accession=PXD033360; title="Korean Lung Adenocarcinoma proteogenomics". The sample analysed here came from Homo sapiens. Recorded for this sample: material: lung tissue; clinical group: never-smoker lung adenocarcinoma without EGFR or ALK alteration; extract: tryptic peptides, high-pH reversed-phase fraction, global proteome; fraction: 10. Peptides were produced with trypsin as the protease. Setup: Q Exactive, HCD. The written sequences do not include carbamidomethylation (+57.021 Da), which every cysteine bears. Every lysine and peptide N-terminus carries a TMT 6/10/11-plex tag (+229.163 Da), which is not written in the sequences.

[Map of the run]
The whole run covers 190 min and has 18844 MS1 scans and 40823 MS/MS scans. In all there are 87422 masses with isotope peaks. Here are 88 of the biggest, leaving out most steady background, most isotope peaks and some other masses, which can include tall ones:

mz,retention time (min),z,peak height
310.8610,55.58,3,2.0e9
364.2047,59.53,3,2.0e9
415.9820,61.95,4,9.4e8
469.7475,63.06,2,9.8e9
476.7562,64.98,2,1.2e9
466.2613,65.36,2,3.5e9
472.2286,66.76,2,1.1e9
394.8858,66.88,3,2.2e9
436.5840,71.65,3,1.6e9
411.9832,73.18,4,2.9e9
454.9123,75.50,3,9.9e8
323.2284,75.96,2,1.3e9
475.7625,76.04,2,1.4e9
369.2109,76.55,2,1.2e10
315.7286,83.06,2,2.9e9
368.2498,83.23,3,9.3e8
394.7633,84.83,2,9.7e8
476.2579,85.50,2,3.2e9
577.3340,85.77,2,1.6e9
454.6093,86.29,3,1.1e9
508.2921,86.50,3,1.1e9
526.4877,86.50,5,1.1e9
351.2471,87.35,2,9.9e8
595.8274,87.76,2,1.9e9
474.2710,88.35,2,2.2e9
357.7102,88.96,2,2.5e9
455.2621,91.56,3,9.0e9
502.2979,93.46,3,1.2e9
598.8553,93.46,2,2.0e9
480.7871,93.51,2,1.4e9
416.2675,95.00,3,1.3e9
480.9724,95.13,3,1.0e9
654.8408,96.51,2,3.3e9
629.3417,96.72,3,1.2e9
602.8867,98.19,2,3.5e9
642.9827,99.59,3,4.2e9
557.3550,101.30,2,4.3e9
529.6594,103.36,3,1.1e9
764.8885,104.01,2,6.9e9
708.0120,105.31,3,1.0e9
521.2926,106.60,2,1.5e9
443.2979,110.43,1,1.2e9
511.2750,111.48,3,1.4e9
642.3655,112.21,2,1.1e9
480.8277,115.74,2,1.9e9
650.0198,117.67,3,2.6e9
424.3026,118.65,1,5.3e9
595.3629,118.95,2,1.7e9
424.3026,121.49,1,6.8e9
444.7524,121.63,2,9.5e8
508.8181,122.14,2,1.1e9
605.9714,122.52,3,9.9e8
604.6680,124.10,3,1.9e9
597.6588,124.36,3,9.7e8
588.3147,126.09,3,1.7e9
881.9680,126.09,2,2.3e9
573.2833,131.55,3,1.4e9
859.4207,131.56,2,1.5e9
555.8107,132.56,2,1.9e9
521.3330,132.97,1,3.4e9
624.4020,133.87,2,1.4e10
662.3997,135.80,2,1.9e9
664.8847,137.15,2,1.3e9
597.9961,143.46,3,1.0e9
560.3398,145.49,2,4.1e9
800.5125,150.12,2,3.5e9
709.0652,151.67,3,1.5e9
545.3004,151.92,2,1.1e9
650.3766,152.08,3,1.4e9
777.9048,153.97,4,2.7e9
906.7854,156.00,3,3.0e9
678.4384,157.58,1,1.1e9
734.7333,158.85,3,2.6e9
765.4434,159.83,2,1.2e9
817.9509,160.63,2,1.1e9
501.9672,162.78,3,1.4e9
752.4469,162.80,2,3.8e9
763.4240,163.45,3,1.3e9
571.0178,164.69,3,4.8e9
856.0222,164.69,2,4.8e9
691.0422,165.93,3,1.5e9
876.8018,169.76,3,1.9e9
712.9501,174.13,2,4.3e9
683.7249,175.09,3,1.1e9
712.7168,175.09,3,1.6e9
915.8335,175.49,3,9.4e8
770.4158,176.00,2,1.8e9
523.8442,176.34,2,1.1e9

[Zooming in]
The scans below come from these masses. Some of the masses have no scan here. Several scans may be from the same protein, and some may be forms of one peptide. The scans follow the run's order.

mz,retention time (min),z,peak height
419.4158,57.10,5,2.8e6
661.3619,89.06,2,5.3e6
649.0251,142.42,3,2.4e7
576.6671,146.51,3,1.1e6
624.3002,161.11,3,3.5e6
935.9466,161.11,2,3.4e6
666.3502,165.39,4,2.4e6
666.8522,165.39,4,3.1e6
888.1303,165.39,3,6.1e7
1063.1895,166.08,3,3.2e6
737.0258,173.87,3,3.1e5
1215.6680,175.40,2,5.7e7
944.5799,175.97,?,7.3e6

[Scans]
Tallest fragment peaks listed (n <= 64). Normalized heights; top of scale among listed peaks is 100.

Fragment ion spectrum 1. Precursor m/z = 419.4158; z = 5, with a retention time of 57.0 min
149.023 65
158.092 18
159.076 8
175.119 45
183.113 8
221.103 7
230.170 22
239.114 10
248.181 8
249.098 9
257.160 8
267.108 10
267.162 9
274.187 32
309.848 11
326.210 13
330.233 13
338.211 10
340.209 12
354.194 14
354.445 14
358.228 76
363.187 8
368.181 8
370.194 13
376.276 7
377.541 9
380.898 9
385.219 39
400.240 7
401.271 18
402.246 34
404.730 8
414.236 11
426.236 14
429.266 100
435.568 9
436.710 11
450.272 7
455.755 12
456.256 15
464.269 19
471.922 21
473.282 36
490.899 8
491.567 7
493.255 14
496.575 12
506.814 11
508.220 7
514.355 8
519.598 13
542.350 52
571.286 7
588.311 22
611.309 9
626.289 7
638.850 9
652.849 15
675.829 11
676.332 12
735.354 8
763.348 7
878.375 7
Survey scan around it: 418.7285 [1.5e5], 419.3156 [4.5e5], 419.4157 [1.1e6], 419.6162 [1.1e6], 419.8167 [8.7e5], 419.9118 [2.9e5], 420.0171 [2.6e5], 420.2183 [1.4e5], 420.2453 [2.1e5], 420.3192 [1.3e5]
Hits:
1. QALHEM[Oxidation]REQHDAQVR, firm, 99%
From: Lamin-B1 (LMNB1, P20700)
Assigned peaks: [(158.092, "y1-NH3"), (175.119, "y1"), (230.170, "intact tag"), (239.114, "int HE-CO"), (249.098, "int HE-H2O"), (257.160, "y2-NH3"), (267.108, "int HE"), (274.187, "y2"), (330.233, "a1"), (340.209, "b4++"), (358.228, "b1"), (363.187, "y6++"), (385.219, "y3-NH3"), (401.271, "a2"), (402.246, "y3"), (404.730, "b5++"), (429.266, "b2"), (456.256, "y4-NH3"), (473.282, "y4"), (514.355, "a3"), (542.350, "b3"), (571.286, "y5-NH3"), (588.311, "y5"), (676.332, "b9-NH3++")]

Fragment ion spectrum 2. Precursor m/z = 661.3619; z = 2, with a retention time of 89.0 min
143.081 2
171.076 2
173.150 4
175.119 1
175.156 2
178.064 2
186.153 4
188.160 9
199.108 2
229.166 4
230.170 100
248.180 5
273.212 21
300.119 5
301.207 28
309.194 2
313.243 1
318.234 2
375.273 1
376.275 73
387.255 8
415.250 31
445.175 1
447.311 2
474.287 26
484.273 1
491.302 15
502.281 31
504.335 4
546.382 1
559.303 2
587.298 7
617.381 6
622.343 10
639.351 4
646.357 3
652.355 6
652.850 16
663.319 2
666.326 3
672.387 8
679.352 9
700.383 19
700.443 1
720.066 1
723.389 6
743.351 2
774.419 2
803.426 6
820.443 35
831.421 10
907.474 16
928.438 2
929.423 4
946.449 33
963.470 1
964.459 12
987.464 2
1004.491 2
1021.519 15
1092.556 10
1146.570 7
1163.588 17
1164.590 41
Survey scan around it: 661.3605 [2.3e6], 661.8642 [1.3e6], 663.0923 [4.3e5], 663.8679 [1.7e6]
Hits:
1. ANSPTMDK, firm, 99%
From: Isoform 2 of Formin-like protein 1 (FMNL1, O95466-2) (or a close relative)
Assigned peaks: [(199.108, "int PT"), (230.170, "intact tag"), (273.212, "a1"), (301.207, "b1"), (376.275, "y1"), (387.255, "a2"), (415.250, "b2"), (445.175, "int PTMD"), (474.287, "a3"), (484.273, "b3-H2O"), (491.302, "y2"), (502.281, "b3"), (622.343, "y3"), (652.355, "precursor-H2O++"), (652.850, "precursor-NH3++"), (672.387, "a5"), (700.383, "b5"), (723.389, "y4"), (803.426, "a6"), (820.443, "y5"), (831.421, "b6"), (907.474, "y6"), (928.438, "b7-H2O"), (929.423, "b7-NH3"), (946.449, "b7"), (1004.491, "y7-NH3"), (1021.519, "y7")]

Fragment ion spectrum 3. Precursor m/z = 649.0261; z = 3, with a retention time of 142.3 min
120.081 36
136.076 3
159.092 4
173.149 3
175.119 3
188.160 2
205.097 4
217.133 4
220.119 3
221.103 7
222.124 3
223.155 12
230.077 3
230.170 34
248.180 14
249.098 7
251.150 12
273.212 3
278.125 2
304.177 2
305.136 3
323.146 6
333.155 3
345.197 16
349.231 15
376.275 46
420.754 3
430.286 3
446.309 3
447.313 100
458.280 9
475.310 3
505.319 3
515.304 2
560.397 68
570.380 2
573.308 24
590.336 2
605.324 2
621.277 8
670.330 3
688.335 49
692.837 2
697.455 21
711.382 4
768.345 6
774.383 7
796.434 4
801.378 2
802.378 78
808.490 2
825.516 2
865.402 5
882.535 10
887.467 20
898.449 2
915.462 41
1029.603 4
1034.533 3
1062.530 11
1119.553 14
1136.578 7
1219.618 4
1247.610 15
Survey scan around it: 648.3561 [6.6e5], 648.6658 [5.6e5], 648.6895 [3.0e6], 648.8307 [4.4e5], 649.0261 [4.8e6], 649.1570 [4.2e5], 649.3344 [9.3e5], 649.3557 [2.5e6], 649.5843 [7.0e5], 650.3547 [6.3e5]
Hits: unidentified

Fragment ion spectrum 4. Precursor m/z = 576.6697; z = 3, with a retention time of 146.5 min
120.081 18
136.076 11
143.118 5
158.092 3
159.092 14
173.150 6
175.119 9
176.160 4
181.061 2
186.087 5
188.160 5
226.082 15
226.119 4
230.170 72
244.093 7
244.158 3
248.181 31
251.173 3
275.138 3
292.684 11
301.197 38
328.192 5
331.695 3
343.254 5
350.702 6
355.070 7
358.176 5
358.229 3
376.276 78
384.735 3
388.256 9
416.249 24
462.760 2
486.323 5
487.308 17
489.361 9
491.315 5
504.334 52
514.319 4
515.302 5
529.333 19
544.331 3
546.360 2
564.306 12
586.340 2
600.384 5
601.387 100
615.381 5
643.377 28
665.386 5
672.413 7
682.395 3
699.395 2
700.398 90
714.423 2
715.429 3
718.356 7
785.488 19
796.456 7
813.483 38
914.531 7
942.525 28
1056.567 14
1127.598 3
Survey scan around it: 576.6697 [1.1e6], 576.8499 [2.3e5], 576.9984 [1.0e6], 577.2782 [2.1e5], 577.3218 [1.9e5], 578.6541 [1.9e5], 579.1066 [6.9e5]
Hits:
1. WLNGLENAPQK, good, 90%
From: Sestrin-1 (SESN1, Q9Y6P5)
Assigned peaks: [(158.092, "int NA-CO"), (159.092, "immonium W"), (186.087, "int NA"), (226.082, "int EN-H2O"), (226.119, "int PQ"), (230.170, "intact tag"), (244.093, "int EN"), (244.158, "y2-NH3++"), (292.684, "y3-NH3++"), (301.197, "y3++"), (376.276, "y1"), (388.256, "a1"), (416.249, "b1"), (486.323, "y2-H2O"), (487.308, "y2-NH3"), (504.334, "y2"), (529.333, "b2"), (601.387, "y3"), (615.381, "a3"), (643.377, "b3"), (700.398, "b4"), (785.488, "a5"), (796.456, "b5-NH3"), (813.483, "b5"), (914.531, "a6"), (942.525, "b6"), (1056.567, "b7"), (1127.598, "b8")]

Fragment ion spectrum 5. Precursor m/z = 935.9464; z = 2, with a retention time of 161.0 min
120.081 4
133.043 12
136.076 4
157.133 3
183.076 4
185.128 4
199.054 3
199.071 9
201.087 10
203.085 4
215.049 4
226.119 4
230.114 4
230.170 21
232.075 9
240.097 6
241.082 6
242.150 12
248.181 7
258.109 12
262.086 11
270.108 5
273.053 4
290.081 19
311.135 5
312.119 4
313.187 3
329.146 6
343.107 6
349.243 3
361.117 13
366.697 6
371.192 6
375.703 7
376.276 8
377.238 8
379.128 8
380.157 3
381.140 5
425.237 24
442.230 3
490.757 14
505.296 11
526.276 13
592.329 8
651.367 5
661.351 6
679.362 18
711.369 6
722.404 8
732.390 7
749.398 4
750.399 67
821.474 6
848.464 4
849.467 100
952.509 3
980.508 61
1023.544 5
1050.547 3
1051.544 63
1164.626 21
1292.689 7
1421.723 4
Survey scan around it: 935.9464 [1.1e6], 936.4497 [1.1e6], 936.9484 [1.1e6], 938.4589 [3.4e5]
Hits:
1. FQSSAVMALQEACEA, firm, 99%
From: Histone H3.1 (H3C1, P68431)
Assigned peaks: [(120.081, "immonium F"), (133.043, "immonium C(cam)"), (157.133, "int AL-CO"), (185.128, "int AL"), (201.087, "y2-H2O"), (203.085, "int MA"), (230.114, "int QE-CO"), (230.170, "intact tag"), (232.075, "int AC"), (240.097, "int QE-H2O"), (242.150, "int LQ"), (258.109, "int QE"), (262.086, "int CE-CO"), (290.081, "int CE"), (311.135, "int QEA-H2O"), (313.187, "int ALQ"), (329.146, "int QEA"), (349.243, "a1"), (361.117, "y3-H2O"), (371.192, "int LQE"), (377.238, "b1"), (379.128, "y3"), (442.230, "int ALQE"), (505.296, "b2"), (592.329, "b3"), (651.367, "a4"), (661.351, "b4-H2O"), (679.362, "b4"), (722.404, "a5"), (732.390, "b5-H2O"), (750.399, "b5"), (821.474, "a6"), (849.467, "b6"), (952.509, "a7"), (980.508, "b7"), (1023.544, "a8"), (1051.544, "b8"), (1164.626, "b9"), (1292.689, "b10"), (1421.723, "b11")]

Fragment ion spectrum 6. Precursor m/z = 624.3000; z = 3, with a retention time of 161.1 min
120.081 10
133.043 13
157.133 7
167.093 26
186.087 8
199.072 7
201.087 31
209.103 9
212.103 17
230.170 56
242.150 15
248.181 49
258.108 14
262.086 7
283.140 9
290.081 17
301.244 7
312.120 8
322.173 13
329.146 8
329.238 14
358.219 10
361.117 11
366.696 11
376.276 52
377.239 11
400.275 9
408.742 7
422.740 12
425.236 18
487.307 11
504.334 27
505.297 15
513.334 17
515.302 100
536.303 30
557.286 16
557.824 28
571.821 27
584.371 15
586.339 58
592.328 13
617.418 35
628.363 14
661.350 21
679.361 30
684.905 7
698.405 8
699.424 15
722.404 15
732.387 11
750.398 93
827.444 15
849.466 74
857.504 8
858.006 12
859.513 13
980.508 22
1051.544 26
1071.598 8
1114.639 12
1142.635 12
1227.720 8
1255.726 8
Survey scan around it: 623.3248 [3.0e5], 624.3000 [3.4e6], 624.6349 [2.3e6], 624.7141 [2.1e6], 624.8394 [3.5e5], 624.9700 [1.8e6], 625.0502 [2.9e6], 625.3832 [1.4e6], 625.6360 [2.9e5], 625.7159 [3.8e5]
The same neutral mass as scan 5, at another charge and at about the same time. Shared peaks include scan 5's b1, b2, b3, b4, b5, b6, b7 and b8.
Hits:
1. FQSSAVMALQEACEA, firm, 99%
From: Histone H3.1 (H3C1, P68431)
Assigned peaks: [(120.081, "immonium F"), (133.043, "immonium C(cam)"), (201.087, "y2-H2O"), (230.170, "intact tag"), (329.146, "int QEA"), (361.117, "y3-H2O"), (377.239, "b1"), (505.297, "b2"), (592.328, "b3"), (661.350, "b4-H2O"), (679.361, "b4"), (722.404, "a5"), (732.387, "b5-H2O"), (750.398, "b5"), (849.466, "b6"), (980.508, "b7"), (1051.544, "b8")]

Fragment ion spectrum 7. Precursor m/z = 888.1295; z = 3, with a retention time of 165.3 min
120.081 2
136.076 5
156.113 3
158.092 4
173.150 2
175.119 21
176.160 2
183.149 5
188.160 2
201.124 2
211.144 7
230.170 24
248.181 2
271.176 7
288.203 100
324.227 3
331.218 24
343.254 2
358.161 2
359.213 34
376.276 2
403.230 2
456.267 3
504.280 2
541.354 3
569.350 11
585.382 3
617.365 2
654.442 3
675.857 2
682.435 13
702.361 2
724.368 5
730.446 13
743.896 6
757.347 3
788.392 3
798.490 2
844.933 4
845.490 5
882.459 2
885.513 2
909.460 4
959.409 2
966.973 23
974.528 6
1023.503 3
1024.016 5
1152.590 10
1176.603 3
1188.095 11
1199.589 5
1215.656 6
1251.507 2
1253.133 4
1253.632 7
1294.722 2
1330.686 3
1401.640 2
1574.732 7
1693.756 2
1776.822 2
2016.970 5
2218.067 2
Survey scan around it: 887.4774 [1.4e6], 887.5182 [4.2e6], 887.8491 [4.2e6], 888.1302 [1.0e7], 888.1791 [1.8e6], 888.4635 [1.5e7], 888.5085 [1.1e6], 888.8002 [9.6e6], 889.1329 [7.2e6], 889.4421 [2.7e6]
Hits:
1. EPLIYESDRDGAIEDIITDLR, firm, 99%
From: Isoform 2 of Formin-like protein 1 (FMNL1, O95466-2)
Assigned peaks: [(136.076, "immonium Y"), (158.092, "y1-NH3"), (175.119, "y1"), (183.149, "int PL-CO"), (211.144, "int PL"), (230.170, "intact tag"), (271.176, "y2-NH3"), (288.203, "y2"), (324.227, "int PLI"), (331.218, "a1"), (358.161, "int IED"), (359.213, "b1"), (403.230, "y3"), (456.267, "b2"), (504.280, "y4"), (541.354, "a3"), (569.350, "b3"), (617.365, "y5"), (654.442, "a4"), (682.435, "b4"), (724.368, "b10++"), (730.446, "y6"), (743.896, "y13++"), (788.392, "b12++"), (844.933, "b13++"), (845.490, "b5"), (882.459, "precursor-NH3+++"), (909.460, "b14++"), (966.973, "b15++"), (1152.590, "y20++"), (1176.603, "b8"), (1188.095, "b19++"), (1215.656, "y11"), (1330.686, "y12")]

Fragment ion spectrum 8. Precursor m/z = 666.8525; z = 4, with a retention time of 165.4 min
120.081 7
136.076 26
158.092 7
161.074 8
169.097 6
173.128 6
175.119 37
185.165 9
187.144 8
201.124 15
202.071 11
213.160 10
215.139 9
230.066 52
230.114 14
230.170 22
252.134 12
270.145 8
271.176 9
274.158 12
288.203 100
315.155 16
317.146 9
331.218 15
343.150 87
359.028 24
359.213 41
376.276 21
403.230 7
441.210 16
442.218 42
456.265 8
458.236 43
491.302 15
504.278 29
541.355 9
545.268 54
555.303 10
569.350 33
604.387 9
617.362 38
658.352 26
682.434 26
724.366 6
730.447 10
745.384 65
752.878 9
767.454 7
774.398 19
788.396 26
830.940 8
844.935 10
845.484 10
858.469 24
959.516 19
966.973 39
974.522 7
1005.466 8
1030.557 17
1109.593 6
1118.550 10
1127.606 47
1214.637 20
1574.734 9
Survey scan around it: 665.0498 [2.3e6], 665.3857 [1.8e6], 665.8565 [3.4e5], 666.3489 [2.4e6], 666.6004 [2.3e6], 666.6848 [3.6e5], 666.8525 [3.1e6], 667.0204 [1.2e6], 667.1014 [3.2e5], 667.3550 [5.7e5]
Hits:
1. EPLIYESDRDGAIEDIITDLR picked at isotope +2, firm, 99%
From: Isoform 2 of Formin-like protein 1 (FMNL1, O95466-2)
Assigned peaks: [(136.076, "immonium Y"), (158.092, "y1-NH3"), (175.119, "y1"), (230.170, "intact tag"), (271.176, "y2-NH3"), (288.203, "y2"), (331.218, "a1"), (359.213, "b1"), (403.230, "y3"), (456.265, "b2"), (504.278, "y4"), (541.355, "a3"), (569.350, "b3"), (617.362, "y5"), (682.434, "b4"), (724.366, "b10++"), (730.447, "y6"), (752.878, "b11++"), (788.396, "b12++"), (844.935, "b13++"), (966.973, "b15++")]

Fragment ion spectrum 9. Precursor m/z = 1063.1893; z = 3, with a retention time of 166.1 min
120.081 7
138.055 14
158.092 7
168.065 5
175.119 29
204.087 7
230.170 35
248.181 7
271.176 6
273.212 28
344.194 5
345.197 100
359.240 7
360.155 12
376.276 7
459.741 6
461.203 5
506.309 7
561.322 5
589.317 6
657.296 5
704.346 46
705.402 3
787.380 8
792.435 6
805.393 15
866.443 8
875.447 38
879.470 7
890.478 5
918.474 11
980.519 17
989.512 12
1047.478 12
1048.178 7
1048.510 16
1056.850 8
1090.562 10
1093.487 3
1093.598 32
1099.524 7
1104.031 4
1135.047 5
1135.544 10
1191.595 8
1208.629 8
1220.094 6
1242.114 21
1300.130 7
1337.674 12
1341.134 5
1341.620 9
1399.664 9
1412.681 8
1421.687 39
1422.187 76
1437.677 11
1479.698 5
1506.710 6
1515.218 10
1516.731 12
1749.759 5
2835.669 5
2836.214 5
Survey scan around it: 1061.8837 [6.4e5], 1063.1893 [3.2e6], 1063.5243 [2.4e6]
Hits:
1. DPFDTLATMTDQQREDITSSAQFALR picked at isotope +1, firm, 99%
From: Zinc finger RNA-binding protein (ZFR, Q96KR1)
Assigned peaks: [(120.081, "immonium F"), (158.092, "y1-NH3"), (175.119, "y1"), (230.170, "intact tag"), (271.176, "y2-NH3"), (345.197, "b1"), (359.240, "y3"), (360.155, "int PFD"), (461.203, "int PFDT"), (506.309, "y4"), (561.322, "a3"), (589.317, "b3"), (704.346, "b4"), (705.402, "y6"), (787.380, "b5-H2O"), (792.435, "y7"), (805.393, "b5"), (866.443, "y15-H2O++"), (875.447, "y15++"), (879.470, "y8"), (890.478, "a6"), (918.474, "b6"), (980.519, "y9"), (989.512, "b7"), (1047.478, "b16++"), (1056.850, "precursor-H2O+++"), (1090.562, "b8"), (1093.598, "y10"), (1099.524, "y19++"), (1104.031, "b17++"), (1135.047, "y20++"), (1135.544, "y20++ isotope"), (1191.595, "y21++"), (1208.629, "y11"), (1242.114, "y22++"), (1337.674, "y12"), (1341.134, "b22++"), (1412.681, "y25-H2O++"), (1421.687, "y25++"), (1422.187, "y25++ isotope"), (1437.677, "b11"), (1506.710, "b25++")]

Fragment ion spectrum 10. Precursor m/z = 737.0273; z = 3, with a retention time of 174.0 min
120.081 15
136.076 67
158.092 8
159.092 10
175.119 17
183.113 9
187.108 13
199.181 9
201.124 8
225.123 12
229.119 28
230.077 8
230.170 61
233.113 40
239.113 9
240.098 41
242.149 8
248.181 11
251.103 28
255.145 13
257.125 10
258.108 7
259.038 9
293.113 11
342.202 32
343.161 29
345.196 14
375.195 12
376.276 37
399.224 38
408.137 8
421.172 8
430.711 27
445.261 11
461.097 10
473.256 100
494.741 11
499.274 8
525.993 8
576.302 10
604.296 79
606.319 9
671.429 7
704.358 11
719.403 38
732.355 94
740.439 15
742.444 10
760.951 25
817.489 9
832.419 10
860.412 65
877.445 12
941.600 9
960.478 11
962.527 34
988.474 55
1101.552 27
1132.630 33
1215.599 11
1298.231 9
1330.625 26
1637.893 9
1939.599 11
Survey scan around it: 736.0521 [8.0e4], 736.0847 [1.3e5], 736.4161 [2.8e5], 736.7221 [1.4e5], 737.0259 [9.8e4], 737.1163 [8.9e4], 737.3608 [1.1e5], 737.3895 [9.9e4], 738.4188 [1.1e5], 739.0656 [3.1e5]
Hits:
1. DQMQQQLNDYEQLLDV, firm, 99%
From: Lamin-B1 (LMNB1, P20700)
Assigned peaks: [(136.076, "immonium Y"), (201.124, "int LD-CO"), (229.119, "int LD"), (230.077, "int ND"), (230.170, "intact tag"), (233.113, "y2"), (240.098, "int EQ-H2O"), (242.149, "int QL"), (257.125, "int QQ"), (258.108, "int EQ"), (293.113, "int YE"), (342.202, "int LLD"), (343.161, "int LND"), (345.196, "b1"), (408.137, "int DYE"), (421.172, "int YEQ"), (445.261, "a2"), (473.256, "b2"), (576.302, "a3"), (604.296, "b3"), (704.358, "a4"), (732.355, "b4"), (832.419, "a5"), (860.412, "b5"), (960.478, "a6"), (988.474, "b6"), (1101.552, "b7"), (1215.599, "b8"), (1330.625, "b9")]

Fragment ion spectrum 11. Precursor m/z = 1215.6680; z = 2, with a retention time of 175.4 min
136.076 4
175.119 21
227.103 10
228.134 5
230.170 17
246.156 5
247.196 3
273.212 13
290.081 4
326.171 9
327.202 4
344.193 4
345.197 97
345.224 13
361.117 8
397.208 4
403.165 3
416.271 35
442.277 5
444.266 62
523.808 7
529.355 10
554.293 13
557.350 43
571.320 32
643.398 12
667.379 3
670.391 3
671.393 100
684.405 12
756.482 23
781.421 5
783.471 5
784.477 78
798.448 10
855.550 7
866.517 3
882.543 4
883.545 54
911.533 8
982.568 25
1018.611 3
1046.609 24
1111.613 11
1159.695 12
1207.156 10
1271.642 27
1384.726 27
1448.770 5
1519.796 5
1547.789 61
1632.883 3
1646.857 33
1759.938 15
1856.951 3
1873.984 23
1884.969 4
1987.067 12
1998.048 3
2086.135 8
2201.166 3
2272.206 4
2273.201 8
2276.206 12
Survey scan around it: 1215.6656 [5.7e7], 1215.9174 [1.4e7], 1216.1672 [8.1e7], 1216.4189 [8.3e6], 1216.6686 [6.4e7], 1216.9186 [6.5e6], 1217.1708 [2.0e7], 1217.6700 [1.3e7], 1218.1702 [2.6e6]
Hits:
1. DVLNLVYLCEALNLPEVAR, firm, 99%
From: UDP-glucose 6-dehydrogenase (UGDH, O60701)
Assigned peaks: [(136.076, "immonium Y"), (175.119, "y1"), (227.103, "int PE"), (228.134, "int LN"), (230.170, "intact tag"), (246.156, "y2"), (290.081, "int CE"), (326.171, "int PEV"), (327.202, "int VLN"), (345.197, "b1"), (345.224, "y3"), (361.117, "int CEA"), (397.208, "int PEVA"), (403.165, "int LCE"), (416.271, "a2"), (444.266, "b2"), (529.355, "a3"), (554.293, "y5-NH3"), (557.350, "b3"), (571.320, "y5"), (643.398, "a4"), (667.379, "y6-NH3"), (671.393, "b4"), (684.405, "y6"), (756.482, "a5"), (781.421, "y7-NH3"), (784.477, "b5"), (798.448, "y7"), (855.550, "a6"), (866.517, "b6-NH3"), (883.545, "b6"), (911.533, "y8"), (982.568, "y9"), (1018.611, "a7"), (1046.609, "b7"), (1111.613, "y10"), (1159.695, "b8"), (1207.156, "precursor-NH3++"), (1271.642, "y11"), (1384.726, "y12"), (1448.770, "b10"), (1519.796, "b11"), (1547.789, "y13"), (1632.883, "b12"), (1646.857, "y14"), (1759.938, "y15"), (1856.951, "y16-NH3"), (1873.984, "y16"), (1987.067, "y17")]

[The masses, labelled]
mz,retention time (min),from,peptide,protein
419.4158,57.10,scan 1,QALHEM[Oxidation]REQHDAQVR,LMNB1
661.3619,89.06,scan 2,ANSPTMDK,FMNL1 (or a close relative)
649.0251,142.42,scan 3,unassigned,-
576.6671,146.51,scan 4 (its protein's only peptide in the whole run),WLNGLENAPQK,SESN1 (rests on one peptide)
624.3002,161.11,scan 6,FQSSAVMALQEACEA,H3C1
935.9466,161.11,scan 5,FQSSAVMALQEACEA,H3C1
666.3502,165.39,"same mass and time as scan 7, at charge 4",EPLIYESDRDGAIEDIITDLR,FMNL1
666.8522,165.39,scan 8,EPLIYESDRDGAIEDIITDLR picked at isotope +2,FMNL1
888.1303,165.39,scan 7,EPLIYESDRDGAIEDIITDLR,FMNL1
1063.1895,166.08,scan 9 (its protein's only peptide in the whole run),DPFDTLATMTDQQREDITSSAQFALR picked at isotope +1,ZFR (rests on one peptide)
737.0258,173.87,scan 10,DQMQQQLNDYEQLLDV,LMNB1
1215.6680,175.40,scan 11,DVLNLVYLCEALNLPEVAR,UGDH
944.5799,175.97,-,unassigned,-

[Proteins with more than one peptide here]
- Scans 1 and 10: 2 peptides of Lamin-B1 (LMNB1, P20700). These scans cover residues 244-258 and 351-366 of its 586 residues.
- Scans 2, 7 and 8: 2 peptides of Isoform 2 of Formin-like protein 1 (FMNL1, O95466-2). These scans cover residues 948-955 and 1053-1073 of its 1104 residues. 1 of the peptides could also come from a close relative.